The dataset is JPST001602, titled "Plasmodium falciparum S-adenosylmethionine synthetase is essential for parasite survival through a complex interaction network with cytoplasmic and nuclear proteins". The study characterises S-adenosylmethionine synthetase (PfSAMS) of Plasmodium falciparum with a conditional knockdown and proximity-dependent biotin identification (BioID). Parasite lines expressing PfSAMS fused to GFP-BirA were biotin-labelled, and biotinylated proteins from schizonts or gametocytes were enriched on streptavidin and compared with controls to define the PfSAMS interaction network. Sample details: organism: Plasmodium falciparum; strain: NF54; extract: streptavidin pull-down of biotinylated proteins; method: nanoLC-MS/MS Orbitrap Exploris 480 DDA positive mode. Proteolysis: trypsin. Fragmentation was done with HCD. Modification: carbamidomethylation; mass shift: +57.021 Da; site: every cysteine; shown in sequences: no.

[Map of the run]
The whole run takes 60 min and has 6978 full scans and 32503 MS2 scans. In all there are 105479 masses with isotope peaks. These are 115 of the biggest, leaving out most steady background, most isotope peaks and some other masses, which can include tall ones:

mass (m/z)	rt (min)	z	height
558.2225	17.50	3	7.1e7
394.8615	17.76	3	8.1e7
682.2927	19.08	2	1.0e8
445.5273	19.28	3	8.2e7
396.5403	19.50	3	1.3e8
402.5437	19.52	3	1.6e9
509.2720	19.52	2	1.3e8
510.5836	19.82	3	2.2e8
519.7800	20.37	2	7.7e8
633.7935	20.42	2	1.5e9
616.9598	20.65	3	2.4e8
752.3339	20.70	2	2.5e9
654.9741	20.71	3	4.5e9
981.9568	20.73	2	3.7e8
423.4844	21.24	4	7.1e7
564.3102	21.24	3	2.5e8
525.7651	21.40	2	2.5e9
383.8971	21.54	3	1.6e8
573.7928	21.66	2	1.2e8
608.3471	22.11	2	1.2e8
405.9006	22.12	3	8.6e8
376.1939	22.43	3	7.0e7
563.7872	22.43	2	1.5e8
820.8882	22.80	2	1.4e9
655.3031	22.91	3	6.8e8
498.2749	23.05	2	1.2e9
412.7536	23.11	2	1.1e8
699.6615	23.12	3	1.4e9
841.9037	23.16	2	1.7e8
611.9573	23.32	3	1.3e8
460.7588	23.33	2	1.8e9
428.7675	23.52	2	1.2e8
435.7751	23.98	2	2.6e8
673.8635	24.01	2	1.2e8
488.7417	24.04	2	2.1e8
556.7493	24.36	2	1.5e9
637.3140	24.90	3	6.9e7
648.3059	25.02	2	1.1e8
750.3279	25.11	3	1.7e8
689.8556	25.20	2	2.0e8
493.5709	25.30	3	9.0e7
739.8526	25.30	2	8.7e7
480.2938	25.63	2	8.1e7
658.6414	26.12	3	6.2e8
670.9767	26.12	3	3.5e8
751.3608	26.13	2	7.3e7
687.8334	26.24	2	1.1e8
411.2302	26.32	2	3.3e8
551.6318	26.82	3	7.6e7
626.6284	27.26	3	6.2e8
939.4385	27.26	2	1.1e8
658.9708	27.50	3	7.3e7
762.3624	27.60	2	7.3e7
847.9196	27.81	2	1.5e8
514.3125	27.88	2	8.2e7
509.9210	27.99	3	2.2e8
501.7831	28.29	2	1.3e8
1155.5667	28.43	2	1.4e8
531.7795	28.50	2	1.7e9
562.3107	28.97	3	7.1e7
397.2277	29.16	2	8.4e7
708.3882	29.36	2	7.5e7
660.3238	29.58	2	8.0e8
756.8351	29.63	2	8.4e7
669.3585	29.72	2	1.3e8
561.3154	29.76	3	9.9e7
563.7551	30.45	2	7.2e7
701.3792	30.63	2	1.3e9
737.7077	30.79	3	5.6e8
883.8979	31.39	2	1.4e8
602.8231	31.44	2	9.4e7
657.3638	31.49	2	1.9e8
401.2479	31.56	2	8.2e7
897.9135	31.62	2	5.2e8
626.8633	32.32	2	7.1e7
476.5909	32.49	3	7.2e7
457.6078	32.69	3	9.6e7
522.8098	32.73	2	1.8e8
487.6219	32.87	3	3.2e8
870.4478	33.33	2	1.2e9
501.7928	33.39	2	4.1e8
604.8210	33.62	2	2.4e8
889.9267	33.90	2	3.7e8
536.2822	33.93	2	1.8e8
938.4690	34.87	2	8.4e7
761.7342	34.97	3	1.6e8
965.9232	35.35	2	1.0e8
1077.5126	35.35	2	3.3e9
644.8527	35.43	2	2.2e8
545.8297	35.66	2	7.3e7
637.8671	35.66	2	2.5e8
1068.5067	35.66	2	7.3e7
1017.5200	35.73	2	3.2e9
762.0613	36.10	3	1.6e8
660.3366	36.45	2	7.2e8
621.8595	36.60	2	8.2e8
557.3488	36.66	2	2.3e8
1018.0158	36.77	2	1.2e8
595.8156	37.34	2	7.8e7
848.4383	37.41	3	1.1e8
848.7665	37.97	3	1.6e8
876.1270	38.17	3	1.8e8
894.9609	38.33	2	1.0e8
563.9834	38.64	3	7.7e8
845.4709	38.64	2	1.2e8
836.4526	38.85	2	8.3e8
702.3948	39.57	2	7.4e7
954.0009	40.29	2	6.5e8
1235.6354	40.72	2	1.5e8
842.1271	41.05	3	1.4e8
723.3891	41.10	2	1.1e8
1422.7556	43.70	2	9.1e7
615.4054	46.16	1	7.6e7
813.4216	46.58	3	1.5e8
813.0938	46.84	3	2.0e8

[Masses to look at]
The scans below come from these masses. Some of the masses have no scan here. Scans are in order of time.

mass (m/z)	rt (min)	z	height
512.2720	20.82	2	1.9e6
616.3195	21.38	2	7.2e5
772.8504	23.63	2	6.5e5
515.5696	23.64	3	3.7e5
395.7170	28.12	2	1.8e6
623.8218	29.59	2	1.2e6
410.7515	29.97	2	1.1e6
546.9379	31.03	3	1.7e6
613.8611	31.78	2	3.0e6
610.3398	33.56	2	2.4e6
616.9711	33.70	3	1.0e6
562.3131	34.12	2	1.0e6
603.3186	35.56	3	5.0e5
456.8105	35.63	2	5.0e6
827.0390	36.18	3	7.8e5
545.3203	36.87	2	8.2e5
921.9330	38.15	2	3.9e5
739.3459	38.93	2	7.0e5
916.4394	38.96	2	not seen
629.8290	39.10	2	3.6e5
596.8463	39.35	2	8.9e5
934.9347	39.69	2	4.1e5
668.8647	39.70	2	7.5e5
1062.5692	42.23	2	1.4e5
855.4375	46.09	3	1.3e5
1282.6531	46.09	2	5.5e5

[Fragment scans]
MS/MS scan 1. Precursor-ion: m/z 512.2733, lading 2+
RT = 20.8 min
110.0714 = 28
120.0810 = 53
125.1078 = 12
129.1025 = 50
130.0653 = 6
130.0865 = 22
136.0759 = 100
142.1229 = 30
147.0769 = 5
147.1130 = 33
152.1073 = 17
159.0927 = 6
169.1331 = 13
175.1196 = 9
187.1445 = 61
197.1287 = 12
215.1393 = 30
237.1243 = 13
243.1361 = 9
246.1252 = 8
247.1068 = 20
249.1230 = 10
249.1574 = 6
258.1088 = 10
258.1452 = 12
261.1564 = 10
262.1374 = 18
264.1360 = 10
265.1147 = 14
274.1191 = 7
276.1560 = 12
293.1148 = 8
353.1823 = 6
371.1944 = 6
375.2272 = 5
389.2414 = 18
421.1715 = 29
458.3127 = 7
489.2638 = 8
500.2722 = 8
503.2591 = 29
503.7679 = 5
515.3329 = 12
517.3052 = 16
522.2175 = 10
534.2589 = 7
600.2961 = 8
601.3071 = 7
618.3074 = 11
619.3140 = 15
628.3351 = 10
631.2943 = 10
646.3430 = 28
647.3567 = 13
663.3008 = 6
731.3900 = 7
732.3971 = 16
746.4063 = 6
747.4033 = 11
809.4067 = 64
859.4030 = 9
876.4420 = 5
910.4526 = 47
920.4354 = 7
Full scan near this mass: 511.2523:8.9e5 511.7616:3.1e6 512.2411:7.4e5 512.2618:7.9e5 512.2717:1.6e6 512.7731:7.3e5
Ion assignments: 147.1130 y1 +K; 276.1560 y2 +E; 389.2414 y3 +I; 517.3052 y4 +Q; 646.3430 y5 +E; 809.4067 y6 +Y; 910.4526 y7 +T; 215.1393 b2 +LT; 129.1025 y1-18; 130.0865 y1-17; 258.1452 y2-18; 500.2722 y4-17; 628.3351 y5-18; 197.1287 b2-18; 187.1445 a2; 243.1361 internal IE; 258.1088 internal EQ; 293.1148 internal YE; 353.1823 internal EQI-18; 371.1944 internal EQI; 421.1715 internal YEQ; 522.2175 internal TYEQ; 534.2589 internal YEQI; 136.0759 immonium Y
Top hit: LTYEQIEK 99%

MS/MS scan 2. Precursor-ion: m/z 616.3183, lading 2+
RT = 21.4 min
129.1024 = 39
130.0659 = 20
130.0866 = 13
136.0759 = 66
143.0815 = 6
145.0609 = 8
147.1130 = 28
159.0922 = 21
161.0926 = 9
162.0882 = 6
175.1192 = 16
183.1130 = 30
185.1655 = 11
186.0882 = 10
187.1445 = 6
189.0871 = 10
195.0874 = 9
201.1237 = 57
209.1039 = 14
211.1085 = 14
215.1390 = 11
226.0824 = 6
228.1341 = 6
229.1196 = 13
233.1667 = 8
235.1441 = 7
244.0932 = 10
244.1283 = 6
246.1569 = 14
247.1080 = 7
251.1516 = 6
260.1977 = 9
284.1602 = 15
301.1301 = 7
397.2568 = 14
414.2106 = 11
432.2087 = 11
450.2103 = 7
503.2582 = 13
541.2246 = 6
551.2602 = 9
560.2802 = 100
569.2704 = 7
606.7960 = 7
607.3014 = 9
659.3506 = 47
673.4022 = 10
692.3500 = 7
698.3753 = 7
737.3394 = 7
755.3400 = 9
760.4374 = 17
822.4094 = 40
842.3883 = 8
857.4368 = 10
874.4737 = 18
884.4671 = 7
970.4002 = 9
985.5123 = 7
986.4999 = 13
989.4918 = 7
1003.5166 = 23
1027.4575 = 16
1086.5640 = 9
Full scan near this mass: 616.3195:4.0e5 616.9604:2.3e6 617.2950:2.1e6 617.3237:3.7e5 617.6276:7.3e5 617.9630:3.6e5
Ion assignments: 147.1130 y1 +K; 260.1977 y2 +L; 397.2568 y3 +H; 673.4022 y5 +IY; 760.4374 y6 +S; 874.4737 y7 +N; 1003.5166 y8 +E; 229.1196 b2 +EV; 129.1024 y1-18; 130.0866 y1-17; 985.5123 y8-18; 986.4999 y8-17; 211.1085 b2-18; 541.2246 b5-18; 201.1237 a2; 136.0759 immonium Y
Top hit: EVENSIYHLK 90%

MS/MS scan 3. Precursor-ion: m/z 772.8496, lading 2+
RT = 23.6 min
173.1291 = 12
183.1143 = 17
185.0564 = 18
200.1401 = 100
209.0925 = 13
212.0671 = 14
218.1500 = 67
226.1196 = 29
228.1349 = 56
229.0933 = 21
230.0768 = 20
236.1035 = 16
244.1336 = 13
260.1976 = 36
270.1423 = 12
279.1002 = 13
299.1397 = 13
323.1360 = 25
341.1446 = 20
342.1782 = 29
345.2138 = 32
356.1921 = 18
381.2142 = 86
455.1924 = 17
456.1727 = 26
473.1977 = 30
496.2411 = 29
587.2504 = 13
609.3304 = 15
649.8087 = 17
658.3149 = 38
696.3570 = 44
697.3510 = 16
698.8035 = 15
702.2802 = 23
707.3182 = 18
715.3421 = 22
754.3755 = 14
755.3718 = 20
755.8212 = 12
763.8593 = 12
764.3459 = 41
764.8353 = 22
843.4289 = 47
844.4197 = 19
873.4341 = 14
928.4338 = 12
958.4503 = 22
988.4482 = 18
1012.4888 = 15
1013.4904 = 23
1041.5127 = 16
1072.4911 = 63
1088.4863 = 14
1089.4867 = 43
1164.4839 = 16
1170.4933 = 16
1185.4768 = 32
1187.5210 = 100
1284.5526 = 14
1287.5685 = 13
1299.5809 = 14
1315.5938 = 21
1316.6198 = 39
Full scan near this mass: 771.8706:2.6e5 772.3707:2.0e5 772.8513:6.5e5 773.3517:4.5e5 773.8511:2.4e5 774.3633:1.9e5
Ion assignments: 218.1500 y2 +AK; 381.2142 y3 +Y; 496.2411 y4 +D; 609.3304 y5 +L; 696.3570 y6 +S; 843.4289 y7 +F; 958.4503 y8 +D; 1072.4911 y9 +N; 1187.5210 y10 +D; 1315.5938 y11 +K; 658.3149 y11^2+; 715.3421 y12^2+ +N; 230.0768 b2 +DN; 473.1977 b4 +KD; 587.2504 b5 +N; 702.2802 b6 +D; 1164.4839 b10; 200.1401 y2-18; 1170.4933 y10-17; 649.8087 y11-17^2+; 212.0671 b2-18; 341.1446 b3-17; 455.1924 b4-18; 456.1727 b4-17; 764.3459 precursor-17^2+; 279.1002 internal DY
Top hit: DNKDNDFSLDYAK 99%

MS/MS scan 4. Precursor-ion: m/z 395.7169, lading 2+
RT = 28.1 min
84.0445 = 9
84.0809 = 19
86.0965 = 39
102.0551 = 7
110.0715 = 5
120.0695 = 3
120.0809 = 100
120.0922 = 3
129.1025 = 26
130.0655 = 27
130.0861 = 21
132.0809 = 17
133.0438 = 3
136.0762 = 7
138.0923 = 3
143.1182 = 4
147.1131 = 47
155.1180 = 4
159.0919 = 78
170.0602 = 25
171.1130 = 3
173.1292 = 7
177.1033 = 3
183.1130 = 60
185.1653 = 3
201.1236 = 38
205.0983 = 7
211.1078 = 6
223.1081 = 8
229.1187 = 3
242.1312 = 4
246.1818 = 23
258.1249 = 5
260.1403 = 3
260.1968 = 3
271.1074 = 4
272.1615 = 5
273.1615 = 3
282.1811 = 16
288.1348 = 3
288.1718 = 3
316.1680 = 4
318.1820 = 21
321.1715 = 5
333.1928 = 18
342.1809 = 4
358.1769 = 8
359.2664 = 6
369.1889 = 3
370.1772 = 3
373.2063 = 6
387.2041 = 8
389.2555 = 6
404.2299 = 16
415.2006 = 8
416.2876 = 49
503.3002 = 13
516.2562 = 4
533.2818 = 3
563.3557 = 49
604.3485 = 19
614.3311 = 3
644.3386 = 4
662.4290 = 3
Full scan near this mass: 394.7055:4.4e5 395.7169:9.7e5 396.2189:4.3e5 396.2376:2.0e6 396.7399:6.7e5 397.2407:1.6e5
Ion assignments: no ion series assigned
Top hit: unidentified

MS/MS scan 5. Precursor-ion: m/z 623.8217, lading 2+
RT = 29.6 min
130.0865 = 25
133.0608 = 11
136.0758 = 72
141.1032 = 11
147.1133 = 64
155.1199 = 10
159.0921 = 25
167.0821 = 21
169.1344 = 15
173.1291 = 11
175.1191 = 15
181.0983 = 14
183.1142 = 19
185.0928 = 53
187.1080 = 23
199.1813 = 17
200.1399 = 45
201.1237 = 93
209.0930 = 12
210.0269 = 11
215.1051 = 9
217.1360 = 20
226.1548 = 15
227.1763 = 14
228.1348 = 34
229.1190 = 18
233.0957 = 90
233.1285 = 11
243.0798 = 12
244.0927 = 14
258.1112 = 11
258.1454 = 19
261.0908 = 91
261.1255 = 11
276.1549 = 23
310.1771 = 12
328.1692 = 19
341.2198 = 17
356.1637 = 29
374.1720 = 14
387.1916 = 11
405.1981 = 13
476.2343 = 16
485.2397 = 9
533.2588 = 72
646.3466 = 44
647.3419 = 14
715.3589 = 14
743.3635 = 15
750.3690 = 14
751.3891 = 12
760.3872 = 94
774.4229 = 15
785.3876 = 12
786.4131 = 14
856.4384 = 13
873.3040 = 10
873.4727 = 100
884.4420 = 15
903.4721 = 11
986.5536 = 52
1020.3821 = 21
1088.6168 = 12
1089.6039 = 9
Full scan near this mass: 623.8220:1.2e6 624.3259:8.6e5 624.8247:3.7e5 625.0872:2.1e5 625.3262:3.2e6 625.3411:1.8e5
Ion assignments: 147.1133 y1 +K; 276.1549 y2 +E; 405.1981 y3 +E; 476.2343 y4 +A; 533.2588 y5 +G; 646.3466 y6 +I; 760.3872 y7 +N; 873.4727 y8 +L; 986.5536 y9 +I; 261.0908 b2 +EM; 374.1720 b3 +I; 130.0865 y1-17; 258.1454 y2-18; 387.1916 y3-18; 743.3635 y7-17; 856.4384 y8-17; 243.0798 b2-18; 356.1637 b3-18; 233.0957 a2; 199.1813 internal IL-28; 200.1399 internal LN-28; 227.1763 internal IL; 228.1348 internal LN; 258.1112 internal GAE; 341.2198 internal ILN
Top hit: EMILNIGAEEK 99%

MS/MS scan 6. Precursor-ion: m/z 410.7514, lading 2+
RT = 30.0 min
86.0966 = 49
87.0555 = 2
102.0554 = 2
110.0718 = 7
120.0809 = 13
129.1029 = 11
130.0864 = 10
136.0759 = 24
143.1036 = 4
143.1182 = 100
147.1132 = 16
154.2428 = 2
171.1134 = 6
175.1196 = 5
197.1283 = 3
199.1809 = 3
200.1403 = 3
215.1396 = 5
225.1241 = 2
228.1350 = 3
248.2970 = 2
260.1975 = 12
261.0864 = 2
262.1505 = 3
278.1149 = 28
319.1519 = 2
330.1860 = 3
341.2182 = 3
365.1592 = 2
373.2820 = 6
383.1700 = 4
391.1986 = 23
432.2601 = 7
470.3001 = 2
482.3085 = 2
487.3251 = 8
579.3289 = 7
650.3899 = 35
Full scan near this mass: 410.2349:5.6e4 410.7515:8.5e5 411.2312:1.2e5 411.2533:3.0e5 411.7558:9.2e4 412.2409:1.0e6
Ion assignments: 147.1132 y1 +K; 260.1975 y2 +L; 373.2820 y3 +L; 487.3251 y4 +N; 650.3899 y5 +Y; 171.1134 b2 +GI; 129.1029 y1-18; 130.0864 y1-17; 470.3001 y4-17; 143.1182 a2; 200.1403 internal NL-28; 228.1350 internal NL; 278.1149 internal YN; 341.2182 internal NLL; 391.1986 internal IYN; 86.0966 immonium L/I; 87.0555 immonium N; 136.0759 immonium Y
Top hit: GIYNLLK 99%

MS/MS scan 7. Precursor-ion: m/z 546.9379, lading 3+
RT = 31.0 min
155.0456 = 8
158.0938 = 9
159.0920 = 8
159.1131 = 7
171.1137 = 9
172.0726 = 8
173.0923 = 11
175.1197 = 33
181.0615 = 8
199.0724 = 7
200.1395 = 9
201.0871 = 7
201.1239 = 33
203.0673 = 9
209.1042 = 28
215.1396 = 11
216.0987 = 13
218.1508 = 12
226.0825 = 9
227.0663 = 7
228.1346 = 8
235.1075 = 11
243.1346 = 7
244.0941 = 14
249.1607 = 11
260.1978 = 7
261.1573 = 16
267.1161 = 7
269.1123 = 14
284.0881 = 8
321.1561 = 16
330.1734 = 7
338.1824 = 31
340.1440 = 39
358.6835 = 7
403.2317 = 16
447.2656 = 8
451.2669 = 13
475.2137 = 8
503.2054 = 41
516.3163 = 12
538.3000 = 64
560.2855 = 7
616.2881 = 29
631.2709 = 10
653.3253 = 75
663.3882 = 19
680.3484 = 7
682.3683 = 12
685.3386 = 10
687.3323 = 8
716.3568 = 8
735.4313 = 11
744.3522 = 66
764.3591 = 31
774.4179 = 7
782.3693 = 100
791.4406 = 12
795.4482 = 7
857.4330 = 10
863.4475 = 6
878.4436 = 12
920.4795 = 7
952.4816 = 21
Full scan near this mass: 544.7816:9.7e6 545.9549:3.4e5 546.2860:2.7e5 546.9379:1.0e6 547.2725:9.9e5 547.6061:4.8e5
Ion assignments: 175.1197 y1 +R; 338.1824 y2 +Y; 451.2669 y3 +L; 538.3000 y4 +S; 653.3253 y5 +D; 782.3693 y6 +E; 952.4816 y8 +GI; 209.1042 b2 +AH; 340.1440 b3 +M; 503.2054 b4 +Y; 616.2881 b5 +I; 687.3323 b6 +A; 744.3522 b7 +G; 857.4330 b8 +I; 158.0938 y1-17; 321.1561 y2-17; 764.3591 y6-18; 560.2855 y10-17^2+; 475.2137 a4; 716.3568 a7; 171.1137 internal GI; 201.1239 internal SL; 203.0673 internal DS; 215.1396 internal IE-28; 243.1346 internal IE
Top hit: AHMYIAGIEDSLYR 99%

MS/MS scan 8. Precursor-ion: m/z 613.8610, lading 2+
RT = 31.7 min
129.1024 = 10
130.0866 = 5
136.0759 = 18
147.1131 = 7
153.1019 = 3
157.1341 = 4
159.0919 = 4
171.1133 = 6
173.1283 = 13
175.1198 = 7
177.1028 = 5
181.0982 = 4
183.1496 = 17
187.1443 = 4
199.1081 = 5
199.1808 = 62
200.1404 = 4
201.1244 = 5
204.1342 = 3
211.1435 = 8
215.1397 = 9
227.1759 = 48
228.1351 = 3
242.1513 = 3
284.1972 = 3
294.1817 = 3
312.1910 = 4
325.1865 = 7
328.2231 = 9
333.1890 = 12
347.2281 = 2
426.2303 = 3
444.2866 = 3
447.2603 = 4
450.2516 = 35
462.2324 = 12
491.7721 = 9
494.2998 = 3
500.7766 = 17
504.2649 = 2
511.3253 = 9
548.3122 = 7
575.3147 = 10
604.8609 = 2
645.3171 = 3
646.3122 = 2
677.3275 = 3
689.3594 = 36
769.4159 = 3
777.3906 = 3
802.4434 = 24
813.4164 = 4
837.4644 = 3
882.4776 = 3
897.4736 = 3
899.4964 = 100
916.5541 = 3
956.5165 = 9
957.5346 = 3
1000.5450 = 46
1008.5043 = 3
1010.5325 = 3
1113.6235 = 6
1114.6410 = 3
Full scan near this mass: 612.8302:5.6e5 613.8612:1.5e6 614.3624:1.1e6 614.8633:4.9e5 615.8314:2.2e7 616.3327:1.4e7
Ion assignments: 175.1198 y1 +R; 333.1890 y3 +GT; 462.2324 y4 +E; 575.3147 y5 +I; 689.3594 y6 +N; 802.4434 y7 +L; 899.4964 y8 +P; 450.2516 y8^2+; 1000.5450 y9 +T; 500.7766 y9^2+; 1113.6235 y10 +L; 227.1759 b2 +IL; 328.2231 b3 +T; 882.4776 y8-17; 491.7721 y9-18^2+; 548.3122 y10-18^2+; 199.1808 a2; 604.8609 precursor-18^2+; 171.1133 internal TP-28; 181.0982 internal TP-18; 183.1496 internal PL-28; 187.1443 internal LT-28; 199.1081 internal TP; 200.1404 internal LN-28; 211.1435 internal PL; 215.1397 internal LT; 228.1351 internal LN; 294.1817 internal LTP-18; 312.1910 internal LTP; 325.1865 internal PLN
Top hit: ILTPLNIEGTR 99%

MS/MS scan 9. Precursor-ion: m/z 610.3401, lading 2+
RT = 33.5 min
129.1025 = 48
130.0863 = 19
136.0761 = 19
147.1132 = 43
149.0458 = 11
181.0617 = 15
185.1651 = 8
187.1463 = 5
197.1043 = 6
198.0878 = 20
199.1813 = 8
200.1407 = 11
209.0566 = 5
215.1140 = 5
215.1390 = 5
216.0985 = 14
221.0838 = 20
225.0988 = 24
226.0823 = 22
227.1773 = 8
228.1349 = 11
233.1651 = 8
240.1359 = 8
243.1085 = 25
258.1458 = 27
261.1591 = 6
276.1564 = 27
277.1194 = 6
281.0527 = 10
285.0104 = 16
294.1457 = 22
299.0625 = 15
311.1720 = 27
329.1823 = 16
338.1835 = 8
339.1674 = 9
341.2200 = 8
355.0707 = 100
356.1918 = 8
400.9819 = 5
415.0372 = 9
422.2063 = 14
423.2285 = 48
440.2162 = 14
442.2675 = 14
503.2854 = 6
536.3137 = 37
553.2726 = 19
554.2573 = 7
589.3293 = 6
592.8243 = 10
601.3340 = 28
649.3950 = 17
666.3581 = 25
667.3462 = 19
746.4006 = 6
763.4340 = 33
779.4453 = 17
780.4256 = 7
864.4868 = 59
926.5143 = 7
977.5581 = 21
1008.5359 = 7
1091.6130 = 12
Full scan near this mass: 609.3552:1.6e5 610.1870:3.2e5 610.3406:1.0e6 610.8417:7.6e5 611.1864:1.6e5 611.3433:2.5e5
Ion assignments: 147.1132 y1 +K; 276.1564 y2 +E; 423.2285 y3 +F; 536.3137 y4 +L; 649.3950 y5 +I; 763.4340 y6 +N; 864.4868 y7 +T; 977.5581 y8 +I; 1091.6130 y9 +N; 243.1085 b2 +QN; 356.1918 b3 +I; 129.1025 y1-18; 130.0863 y1-17; 258.1458 y2-18; 746.4006 y6-17; 225.0988 b2-18; 226.0823 b2-17; 338.1835 b3-18; 339.1674 b3-17; 440.2162 b4-17; 553.2726 b5-18; 554.2573 b5-17; 666.3581 b6-18; 667.3462 b6-17; 779.4453 b7-18; 780.4256 b7-17; 926.5143 b8-18; 215.1140 a2; 601.3340 precursor-18^2+; 187.1463 internal IT-28; 198.0878 internal TN-18; 199.1813 internal IL-28; 200.1407 internal NI-28; 215.1390 internal IT; 216.0985 internal TN; 227.1773 internal IL; 228.1349 internal NI; 233.1651 internal LF-28; 261.1591 internal LF; 277.1194 internal FE; 311.1720 internal NIT-18; 329.1823 internal NIT; 341.2200 internal NIL; 442.2675 internal ITNI; 503.2854 internal ILFE
Top hit: QNITNILFEK 99%

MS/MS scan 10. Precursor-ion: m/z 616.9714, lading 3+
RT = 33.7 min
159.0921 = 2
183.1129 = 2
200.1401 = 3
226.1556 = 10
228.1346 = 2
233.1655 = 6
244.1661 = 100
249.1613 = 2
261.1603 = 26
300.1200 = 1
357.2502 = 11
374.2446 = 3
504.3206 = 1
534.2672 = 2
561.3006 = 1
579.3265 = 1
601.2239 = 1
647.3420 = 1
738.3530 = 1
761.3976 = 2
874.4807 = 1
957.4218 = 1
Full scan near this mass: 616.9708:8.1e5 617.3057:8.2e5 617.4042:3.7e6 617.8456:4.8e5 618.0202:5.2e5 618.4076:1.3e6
Ion assignments: 534.2672 y4; 761.3976 y6 +NI; 874.4807 y7 +I; 228.1346 b2 +QV; 957.4218 b8-18; 200.1401 a2; 159.0921 immonium W
Top hit: QVFPSDWDINIYSHK 90%

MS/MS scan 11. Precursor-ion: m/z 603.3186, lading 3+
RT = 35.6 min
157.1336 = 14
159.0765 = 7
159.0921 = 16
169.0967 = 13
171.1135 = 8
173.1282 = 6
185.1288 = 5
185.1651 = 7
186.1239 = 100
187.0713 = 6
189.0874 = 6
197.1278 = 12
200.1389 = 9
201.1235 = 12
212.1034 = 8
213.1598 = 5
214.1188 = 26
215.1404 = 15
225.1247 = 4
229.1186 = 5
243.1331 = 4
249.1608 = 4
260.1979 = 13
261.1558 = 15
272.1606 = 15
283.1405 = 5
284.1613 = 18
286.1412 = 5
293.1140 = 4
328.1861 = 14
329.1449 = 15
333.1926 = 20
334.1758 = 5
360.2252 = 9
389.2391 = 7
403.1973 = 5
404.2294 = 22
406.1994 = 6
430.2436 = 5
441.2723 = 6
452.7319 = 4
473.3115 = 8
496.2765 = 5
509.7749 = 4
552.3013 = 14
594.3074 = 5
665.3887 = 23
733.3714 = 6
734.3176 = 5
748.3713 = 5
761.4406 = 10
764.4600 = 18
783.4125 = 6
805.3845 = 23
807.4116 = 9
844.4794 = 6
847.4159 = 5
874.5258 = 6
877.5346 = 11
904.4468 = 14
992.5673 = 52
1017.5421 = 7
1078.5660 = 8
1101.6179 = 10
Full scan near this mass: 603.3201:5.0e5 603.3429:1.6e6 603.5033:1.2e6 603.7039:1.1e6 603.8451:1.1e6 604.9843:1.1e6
Ion assignments: 261.1558 y2 +NK; 360.2252 y3 +V; 473.3115 y4 +L; 844.4794 y7 +EEI; 783.4125 y13^2+; 243.1331 b2 +EL; 225.1247 b2-18; 734.3176 b6-18; 215.1404 a2
Top hit: ELNEEHIVEEILVNK 90%
Likely also present: NVDLVLYELK/2 at m/z 603.34, with 214.1188 b2; 260.1979 y2; 329.1449 b3; 389.2391 y3; 552.3013 y4; 665.3887 y5; 764.4600 y6; 877.5346 y7; 992.5673 y8

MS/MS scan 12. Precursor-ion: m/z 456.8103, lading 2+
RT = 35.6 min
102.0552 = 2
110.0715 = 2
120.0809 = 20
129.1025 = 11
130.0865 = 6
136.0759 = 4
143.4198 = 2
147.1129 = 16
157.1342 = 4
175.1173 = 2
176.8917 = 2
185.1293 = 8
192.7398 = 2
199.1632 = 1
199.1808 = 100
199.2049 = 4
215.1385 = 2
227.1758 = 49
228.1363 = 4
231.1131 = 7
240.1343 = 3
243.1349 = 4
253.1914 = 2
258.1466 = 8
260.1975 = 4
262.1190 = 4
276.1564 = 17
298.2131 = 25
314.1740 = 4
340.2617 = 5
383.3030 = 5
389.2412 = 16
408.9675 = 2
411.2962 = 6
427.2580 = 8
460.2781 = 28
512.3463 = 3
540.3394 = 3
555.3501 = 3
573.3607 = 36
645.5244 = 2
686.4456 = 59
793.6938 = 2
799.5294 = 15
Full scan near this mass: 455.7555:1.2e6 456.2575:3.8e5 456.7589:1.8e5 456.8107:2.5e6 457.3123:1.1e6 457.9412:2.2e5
Ion assignments: 147.1129 y1 +K; 276.1564 y2 +E; 389.2412 y3 +L; 460.2781 y4 +A; 573.3607 y5 +L; 686.4456 y6 +I; 799.5294 y7 +L; 227.1758 b2 +LL; 340.2617 b3 +I; 129.1025 y1-18; 130.0865 y1-17; 258.1466 y2-18; 555.3501 y5-18; 199.1808 a2; 157.1342 internal LA-28; 185.1293 internal LA; 215.1385 internal LE-28; 243.1349 internal LE; 298.2131 internal ILA; 314.1740 internal ALE; 411.2962 internal LILA; 427.2580 internal LALE; 102.0552 immonium E
Top hit: LLILALEK 99%

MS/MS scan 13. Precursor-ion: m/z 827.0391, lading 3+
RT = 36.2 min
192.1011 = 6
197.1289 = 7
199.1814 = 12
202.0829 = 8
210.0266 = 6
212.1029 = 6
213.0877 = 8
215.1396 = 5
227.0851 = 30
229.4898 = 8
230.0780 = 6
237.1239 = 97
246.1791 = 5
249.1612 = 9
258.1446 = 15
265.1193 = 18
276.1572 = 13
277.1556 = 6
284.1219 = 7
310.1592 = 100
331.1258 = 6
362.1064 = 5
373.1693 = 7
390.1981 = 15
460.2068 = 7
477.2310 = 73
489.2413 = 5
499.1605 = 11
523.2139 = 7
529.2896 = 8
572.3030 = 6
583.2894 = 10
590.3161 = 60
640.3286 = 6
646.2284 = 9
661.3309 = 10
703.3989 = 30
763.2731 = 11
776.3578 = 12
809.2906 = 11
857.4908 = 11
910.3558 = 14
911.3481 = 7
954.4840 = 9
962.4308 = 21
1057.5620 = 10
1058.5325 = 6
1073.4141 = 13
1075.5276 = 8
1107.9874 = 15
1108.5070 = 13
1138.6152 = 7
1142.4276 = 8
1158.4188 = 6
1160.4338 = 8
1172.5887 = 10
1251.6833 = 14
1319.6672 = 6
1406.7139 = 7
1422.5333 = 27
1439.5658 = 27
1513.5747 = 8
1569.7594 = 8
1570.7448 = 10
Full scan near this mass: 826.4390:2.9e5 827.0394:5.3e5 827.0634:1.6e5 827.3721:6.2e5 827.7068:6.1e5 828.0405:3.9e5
Ion assignments: 276.1572 y2 +EK; 390.1981 y3 +N; 477.2310 y4 +S; 590.3161 y5 +I; 703.3989 y6 +I; 1057.5620 y7 +K[+226.0776]; 529.2896 y7^2+; 1172.5887 y8 +D; 1319.6672 y9 +F; 1406.7139 y10 +S; 1569.7594 y11 +Y; 1107.9874 y16^2+; 265.1193 b2 +TY; 763.2731 b6; 910.3558 b7 +F; 1073.4141 b8 +Y; 1160.4338 b9 +S; 1422.5333 b11 +FD; 258.1446 y2-18; 373.1693 y3-17; 460.2068 y4-17; 572.3030 y5-18; 1142.4276 b9-18; 237.1239 a2; 202.0829 internal SN; 331.1258 internal SNE; 499.1605 internal MDDH; 583.2894 internal DK[+226.0776]I
Top hit: TYMDDHFYSFDK[+226.0776]IISNEK 90%

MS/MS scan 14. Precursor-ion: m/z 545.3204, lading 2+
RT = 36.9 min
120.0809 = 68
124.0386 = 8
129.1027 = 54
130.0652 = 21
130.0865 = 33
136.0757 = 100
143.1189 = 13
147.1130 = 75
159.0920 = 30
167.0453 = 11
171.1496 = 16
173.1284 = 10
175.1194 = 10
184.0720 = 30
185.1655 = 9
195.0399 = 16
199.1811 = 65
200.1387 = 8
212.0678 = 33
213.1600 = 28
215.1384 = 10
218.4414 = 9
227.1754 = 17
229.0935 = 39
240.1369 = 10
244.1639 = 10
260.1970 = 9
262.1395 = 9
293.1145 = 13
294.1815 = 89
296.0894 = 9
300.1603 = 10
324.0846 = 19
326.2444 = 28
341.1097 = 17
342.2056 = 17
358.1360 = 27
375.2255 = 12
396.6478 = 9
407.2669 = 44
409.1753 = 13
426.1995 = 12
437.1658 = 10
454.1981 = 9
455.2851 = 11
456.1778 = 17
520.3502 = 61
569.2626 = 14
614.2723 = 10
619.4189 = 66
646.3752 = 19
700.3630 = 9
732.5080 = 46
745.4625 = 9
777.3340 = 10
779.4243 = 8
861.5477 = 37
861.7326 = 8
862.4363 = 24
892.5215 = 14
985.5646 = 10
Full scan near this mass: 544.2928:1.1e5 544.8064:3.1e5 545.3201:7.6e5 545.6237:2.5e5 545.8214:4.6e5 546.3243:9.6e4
Ion assignments: 147.1130 y1 +K; 294.1815 y2 +F; 407.2669 y3 +L; 520.3502 y4 +L; 619.4189 y5 +V; 732.5080 y6 +L; 861.5477 y7 +E; 229.0935 b2 +NN; 358.1360 b3 +E; 129.1027 y1-18; 130.0865 y1-17; 212.0678 b2-17; 341.1097 b3-17; 454.1981 b4-17; 779.4243 b7-17; 185.1655 internal LV-28; 199.1811 internal LL-28; 213.1600 internal LV; 227.1754 internal LL; 326.2444 internal LVL; 342.2056 internal ELV; 455.2851 internal ELVL; 120.0809 immonium F
Top hit: NNELVLLFK 99%

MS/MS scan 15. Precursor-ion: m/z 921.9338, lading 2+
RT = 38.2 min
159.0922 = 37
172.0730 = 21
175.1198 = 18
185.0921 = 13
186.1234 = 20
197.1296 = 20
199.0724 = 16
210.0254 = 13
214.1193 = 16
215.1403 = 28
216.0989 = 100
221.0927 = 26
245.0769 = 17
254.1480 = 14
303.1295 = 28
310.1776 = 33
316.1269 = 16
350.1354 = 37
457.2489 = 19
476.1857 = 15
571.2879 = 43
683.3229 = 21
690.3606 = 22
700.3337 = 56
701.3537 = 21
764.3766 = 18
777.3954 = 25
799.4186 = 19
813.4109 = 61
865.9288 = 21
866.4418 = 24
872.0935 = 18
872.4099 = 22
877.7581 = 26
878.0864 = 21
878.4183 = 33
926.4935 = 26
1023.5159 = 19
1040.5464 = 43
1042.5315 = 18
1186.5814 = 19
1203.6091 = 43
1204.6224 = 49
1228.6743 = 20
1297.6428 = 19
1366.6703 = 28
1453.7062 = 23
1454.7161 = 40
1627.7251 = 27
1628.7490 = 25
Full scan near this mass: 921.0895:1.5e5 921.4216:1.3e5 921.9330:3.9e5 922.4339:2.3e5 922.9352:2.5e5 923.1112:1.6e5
Ion assignments: 310.1776 y2 +YK; 457.2489 y3 +F; 571.2879 y4 +N; 700.3337 y5 +E; 813.4109 y6 +L; 926.4935 y7 +I; 1040.5464 y8 +N; 1203.6091 y9 +Y; 1366.6703 y10 +Y; 1453.7062 y11 +S; 216.0989 b2 +TN; 303.1295 b3 +S; 1023.5159 y8-17; 1186.5814 y9-17; 199.0724 b2-17; 1204.6224 y9 13C
Top hit: TNSSSYYNILENFYK 99%

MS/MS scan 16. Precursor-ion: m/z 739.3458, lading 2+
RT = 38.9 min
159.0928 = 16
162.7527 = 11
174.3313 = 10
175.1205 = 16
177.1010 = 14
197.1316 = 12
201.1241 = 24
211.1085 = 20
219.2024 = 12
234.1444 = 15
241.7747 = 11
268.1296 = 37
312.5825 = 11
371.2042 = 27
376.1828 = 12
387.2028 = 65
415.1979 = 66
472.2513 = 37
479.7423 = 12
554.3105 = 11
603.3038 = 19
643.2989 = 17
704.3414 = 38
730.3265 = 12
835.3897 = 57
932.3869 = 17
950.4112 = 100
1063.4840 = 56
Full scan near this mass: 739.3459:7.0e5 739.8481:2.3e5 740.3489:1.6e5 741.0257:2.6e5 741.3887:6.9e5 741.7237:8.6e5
Ion assignments: 234.1444 y2 +SK; 371.2042 y3 +H; 472.2513 y4 +T; 603.3038 y5 +M; 704.3414 y6 +T; 835.3897 y7 +M; 950.4112 y8 +D; 1063.4840 y9 +L; 211.1085 b2 +IN[-17.0265]; 268.1296 b3 +G; 415.1979 b4 +F; 643.2989 b6 +LD; 932.3869 y8-18; 387.2028 a4
Top hit: IN[-17.0265]GFLDMTMTHSK 75%

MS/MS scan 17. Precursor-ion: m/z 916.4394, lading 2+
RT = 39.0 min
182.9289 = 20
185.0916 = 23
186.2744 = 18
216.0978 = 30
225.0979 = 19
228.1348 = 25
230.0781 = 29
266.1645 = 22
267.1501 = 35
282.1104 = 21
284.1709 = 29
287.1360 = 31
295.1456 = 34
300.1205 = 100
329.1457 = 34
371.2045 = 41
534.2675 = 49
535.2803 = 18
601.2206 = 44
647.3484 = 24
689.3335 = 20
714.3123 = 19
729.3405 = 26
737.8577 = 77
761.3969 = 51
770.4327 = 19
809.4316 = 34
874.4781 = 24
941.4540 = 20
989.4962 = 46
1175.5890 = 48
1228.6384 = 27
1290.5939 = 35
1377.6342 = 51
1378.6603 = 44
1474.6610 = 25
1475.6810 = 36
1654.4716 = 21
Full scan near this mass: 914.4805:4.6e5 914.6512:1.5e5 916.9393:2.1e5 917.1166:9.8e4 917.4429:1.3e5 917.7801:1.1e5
Relative to scan 10, the neutral mass is about 17.03 Da lighter. The peaks in common include that scan's y4, y6 and y7.
Ion assignments: 284.1709 y2 +HK; 371.2045 y3 +S; 534.2675 y4 +Y; 647.3484 y5 +I; 761.3969 y6 +N; 874.4781 y7 +I; 989.4962 y8 +D; 1175.5890 y9 +W; 1290.5939 y10 +D; 1377.6342 y11 +S; 689.3335 y11^2+; 737.8577 y12^2+ +P; 267.1501 y2-17; 729.3405 y12-17^2+; 185.0916 internal PS; 225.0979 internal SH; 228.1348 internal IN; 282.1104 internal PSD-18; 300.1205 internal PSD; 714.3123 internal PSDWDI
Top hit: [-17.0265]-QVFPSDWDINIYSHK 99%

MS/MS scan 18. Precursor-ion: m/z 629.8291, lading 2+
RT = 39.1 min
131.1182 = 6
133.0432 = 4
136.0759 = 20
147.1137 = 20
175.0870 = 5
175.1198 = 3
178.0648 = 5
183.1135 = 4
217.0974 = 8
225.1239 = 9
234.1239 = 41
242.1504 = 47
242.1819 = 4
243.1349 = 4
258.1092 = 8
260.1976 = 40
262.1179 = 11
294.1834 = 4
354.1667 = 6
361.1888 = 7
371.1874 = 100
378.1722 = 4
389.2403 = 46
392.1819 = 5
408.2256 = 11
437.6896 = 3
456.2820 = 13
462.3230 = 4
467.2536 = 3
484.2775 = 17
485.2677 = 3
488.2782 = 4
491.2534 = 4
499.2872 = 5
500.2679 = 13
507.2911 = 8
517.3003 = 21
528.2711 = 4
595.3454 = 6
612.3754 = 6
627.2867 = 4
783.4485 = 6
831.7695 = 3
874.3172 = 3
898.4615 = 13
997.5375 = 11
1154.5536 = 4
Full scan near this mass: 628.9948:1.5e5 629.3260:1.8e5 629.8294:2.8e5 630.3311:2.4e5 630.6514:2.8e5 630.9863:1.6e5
Ion assignments: 147.1137 y1 +K; 294.1834 y2 +F; 408.2256 y3 +N; 507.2911 y4 +V; 783.4485 y6 +YL; 898.4615 y7 +D; 997.5375 y8 +V; 262.1179 b2 +NF; 361.1888 b3 +V; 234.1239 a2; 392.1819 internal DYL; 491.2534 internal VDYL; 136.0759 immonium Y
Top hit: NFVDYLVNFK 99%

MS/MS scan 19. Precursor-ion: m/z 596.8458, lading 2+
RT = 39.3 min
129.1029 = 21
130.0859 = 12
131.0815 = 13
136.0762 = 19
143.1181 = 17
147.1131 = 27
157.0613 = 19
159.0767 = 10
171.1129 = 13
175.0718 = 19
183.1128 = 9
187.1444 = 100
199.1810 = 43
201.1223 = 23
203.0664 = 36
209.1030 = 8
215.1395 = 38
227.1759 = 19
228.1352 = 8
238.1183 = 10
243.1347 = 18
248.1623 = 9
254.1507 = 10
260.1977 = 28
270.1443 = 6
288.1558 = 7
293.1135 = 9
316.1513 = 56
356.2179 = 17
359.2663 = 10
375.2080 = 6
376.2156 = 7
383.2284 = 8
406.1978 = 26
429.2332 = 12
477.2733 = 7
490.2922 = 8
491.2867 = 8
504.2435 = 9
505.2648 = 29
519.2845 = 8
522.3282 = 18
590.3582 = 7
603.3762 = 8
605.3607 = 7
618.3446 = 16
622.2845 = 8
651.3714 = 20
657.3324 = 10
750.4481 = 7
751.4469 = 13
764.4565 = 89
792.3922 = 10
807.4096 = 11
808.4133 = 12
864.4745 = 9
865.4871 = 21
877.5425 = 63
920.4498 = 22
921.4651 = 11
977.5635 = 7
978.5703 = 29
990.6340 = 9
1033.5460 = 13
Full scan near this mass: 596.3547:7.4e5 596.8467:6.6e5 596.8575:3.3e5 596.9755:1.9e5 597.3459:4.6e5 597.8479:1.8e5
Ion assignments: 147.1131 y1 +K; 260.1977 y2 +L; 359.2663 y3 +V; 522.3282 y4 +Y; 651.3714 y5 +E; 764.4565 y6 +L; 877.5425 y7 +I; 990.6340 y8 +I; 203.0664 b2 +SD; 316.1513 b3 +I; 429.2332 b4 +I; 129.1029 y1-18; 130.0859 y1-17; 175.0718 a2; 288.1558 a3; 356.2179 internal ILE; 406.1978 internal LEY; 505.2648 internal LEYV; 519.2845 internal ILEY; 136.0762 immonium Y
Top hit: SDIILEYVLK 99%

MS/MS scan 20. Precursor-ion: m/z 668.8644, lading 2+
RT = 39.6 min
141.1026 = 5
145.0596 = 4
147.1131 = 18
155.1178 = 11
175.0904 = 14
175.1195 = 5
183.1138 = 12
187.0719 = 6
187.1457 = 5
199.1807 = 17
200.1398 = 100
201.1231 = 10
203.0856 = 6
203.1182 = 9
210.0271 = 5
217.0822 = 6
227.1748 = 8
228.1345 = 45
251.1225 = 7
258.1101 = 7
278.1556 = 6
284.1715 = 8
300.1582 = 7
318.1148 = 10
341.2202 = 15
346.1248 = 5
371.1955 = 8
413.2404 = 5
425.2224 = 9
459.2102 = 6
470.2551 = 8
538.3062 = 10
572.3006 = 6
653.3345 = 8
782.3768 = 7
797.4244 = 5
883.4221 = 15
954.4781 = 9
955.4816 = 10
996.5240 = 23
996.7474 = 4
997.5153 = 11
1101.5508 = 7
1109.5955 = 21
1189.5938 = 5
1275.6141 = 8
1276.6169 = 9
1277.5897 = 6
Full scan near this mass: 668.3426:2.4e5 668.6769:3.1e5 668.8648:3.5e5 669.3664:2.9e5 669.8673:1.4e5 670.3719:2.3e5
Ion assignments: 147.1131 y1 +K; 278.1556 y2 +M; 425.2224 y3 +F; 538.3062 y4 +L; 653.3345 y5 +D; 782.3768 y6 +E; 883.4221 y7 +T; 1109.5955 y9 +LL; 228.1345 b2 +NI; 341.2202 b3 +L; 200.1398 a2; 199.1807 internal IL-28; 227.1748 internal IL; 346.1248 internal TED; 459.2102 internal LTED
Top hit: NILLTEDLFMK 99%
Likely also present: MADALLLSSFGGEQLWHK/3 at m/z 668.34, with 203.0856 b2; 284.1715 y2; 318.1148 b3; 470.2551 y3; 954.4781 y8; 1101.5508 y9; 1275.6141 y11

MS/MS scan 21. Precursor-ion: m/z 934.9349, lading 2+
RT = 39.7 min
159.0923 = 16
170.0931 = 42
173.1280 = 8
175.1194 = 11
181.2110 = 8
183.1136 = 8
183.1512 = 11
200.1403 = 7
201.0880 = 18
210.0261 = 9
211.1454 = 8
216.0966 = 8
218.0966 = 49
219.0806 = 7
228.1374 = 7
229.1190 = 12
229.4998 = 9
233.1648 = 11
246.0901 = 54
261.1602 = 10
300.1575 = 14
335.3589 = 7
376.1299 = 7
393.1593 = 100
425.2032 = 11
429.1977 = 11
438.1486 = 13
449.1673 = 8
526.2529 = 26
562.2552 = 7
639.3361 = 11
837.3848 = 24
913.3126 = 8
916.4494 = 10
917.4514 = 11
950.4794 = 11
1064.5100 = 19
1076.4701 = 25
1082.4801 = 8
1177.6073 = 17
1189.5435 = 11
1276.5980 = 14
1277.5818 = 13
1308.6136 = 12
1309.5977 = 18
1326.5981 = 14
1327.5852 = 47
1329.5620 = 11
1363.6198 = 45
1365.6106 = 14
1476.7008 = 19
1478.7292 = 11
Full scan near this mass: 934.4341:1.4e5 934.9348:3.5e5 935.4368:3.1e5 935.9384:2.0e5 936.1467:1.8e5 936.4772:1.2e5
Ion assignments: 425.2032 y3 +YDK; 526.2529 y4 +T; 639.3361 y5 +L; 916.4494 y7 +NY; 1076.4701 y8 +C; 1189.5435 y9 +I; 1276.5980 y10 +S; 1363.6198 y11 +S; 1476.7008 y12 +I; 246.0901 b2 +NM; 393.1593 b3 +F; 376.1299 b3-17; 1326.5981 b11-17; 218.0966 a2; 233.1648 internal FI-28; 261.1602 internal FI; 917.4514 y7 13C
Top hit: NMFISSICNYLTYDK 99%

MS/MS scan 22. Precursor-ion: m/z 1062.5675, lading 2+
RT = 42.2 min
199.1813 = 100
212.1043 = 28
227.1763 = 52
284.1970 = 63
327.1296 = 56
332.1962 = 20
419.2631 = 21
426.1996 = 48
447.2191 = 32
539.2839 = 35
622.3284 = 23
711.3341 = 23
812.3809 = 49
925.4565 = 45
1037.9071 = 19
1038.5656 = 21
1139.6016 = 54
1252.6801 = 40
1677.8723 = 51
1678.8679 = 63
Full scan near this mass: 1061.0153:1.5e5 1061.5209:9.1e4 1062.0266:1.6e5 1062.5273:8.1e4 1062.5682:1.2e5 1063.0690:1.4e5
Ion assignments: 332.1962 y3 +GQK; 447.2191 y4 +N[+0.9840]; 711.3341 y6 +TY; 812.3809 y7 +T; 925.4565 y8 +L; 1038.5656 y9 +I; 1139.6016 y10 +T; 1252.6801 y11 +I; 1677.8723 y15; 227.1763 b2 +LI; 284.1970 b3 +G; 199.1813 a2; 212.1043 internal PN; 327.1296 internal PND; 426.1996 internal PNDV; 539.2839 internal PNDVI; 1678.8679 y15 13C
Top hit: LIGYPNDVITILTTYN[+0.9840]GQK 98%

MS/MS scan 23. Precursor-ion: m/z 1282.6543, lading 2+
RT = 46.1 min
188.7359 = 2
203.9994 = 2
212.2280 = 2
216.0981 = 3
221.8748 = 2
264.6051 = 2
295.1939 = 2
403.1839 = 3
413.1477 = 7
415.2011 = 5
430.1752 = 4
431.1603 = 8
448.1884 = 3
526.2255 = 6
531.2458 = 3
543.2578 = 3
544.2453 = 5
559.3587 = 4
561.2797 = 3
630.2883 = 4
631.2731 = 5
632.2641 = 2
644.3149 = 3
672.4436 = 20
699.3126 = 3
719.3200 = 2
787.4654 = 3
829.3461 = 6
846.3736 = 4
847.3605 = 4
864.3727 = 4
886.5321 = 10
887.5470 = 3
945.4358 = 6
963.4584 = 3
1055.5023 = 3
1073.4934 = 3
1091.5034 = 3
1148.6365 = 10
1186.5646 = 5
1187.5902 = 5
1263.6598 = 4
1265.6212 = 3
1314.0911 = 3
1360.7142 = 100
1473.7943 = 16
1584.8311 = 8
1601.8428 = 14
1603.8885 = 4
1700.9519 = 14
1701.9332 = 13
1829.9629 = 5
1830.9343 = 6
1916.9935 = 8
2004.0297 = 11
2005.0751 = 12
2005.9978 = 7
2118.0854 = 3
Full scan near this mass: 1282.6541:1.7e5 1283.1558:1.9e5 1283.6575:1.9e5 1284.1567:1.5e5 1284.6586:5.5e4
Ion assignments: 559.3587 y5; 672.4436 y6 +L; 787.4654 y7 +D; 886.5321 y8 +V; 1148.6365 y10 +FD; 1263.6598 y11 +D; 1360.7142 y12 +P; 1473.7943 y13 +I; 1601.8428 y14 +Q; 1700.9519 y15 +V; 1829.9629 y16 +E; 1916.9935 y17 +S; 2004.0297 y18 +S; 216.0981 b2 +QS; 448.1884 b4 +MT; 561.2797 b5 +L; 864.3727 b8 +SSE; 963.4584 b9 +V; 1091.5034 b10 +Q; 1584.8311 y14-17; 430.1752 b4-18; 431.1603 b4-17; 543.2578 b5-18; 544.2453 b5-17; 630.2883 b6-18; 631.2731 b6-17; 846.3736 b8-18; 847.3605 b8-17; 945.4358 b9-18; 1073.4934 b10-18; 1186.5646 b11-18; 403.1839 internal SSEV
Top hit: QSMTLSSEVQIPDFDVDLGTILR 99%

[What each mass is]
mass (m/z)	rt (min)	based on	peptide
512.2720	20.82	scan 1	LTYEQIEK
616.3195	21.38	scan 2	EVENSIYHLK
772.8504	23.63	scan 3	DNKDNDFSLDYAK
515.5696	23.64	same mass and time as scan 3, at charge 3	DNKDNDFSLDYAK
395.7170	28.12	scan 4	unlabelled
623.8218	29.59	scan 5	EMILNIGAEEK
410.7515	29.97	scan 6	GIYNLLK
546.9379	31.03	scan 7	AHMYIAGIEDSLYR
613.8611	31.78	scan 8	ILTPLNIEGTR
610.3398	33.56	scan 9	QNITNILFEK
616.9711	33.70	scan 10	QVFPSDWDINIYSHK
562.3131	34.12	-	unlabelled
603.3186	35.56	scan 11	ELNEEHIVEEILVNK
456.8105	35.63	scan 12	LLILALEK
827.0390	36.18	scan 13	TYMDDHFYSFDK[+226.0776]IISNEK
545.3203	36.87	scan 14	NNELVLLFK
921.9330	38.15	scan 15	TNSSSYYNILENFYK
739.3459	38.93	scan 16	IN[-17.0265]GFLDMTMTHSK (uncertain)
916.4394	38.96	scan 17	[-17.0265]-QVFPSDWDINIYSHK
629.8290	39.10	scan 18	NFVDYLVNFK
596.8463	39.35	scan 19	SDIILEYVLK
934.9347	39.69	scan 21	NMFISSICNYLTYDK
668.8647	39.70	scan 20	NILLTEDLFMK
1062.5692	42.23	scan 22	LIGYPNDVITILTTYN[+0.9840]GQK
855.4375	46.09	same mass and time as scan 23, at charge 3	QSMTLSSEVQIPDFDVDLGTILR
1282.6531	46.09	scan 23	QSMTLSSEVQIPDFDVDLGTILR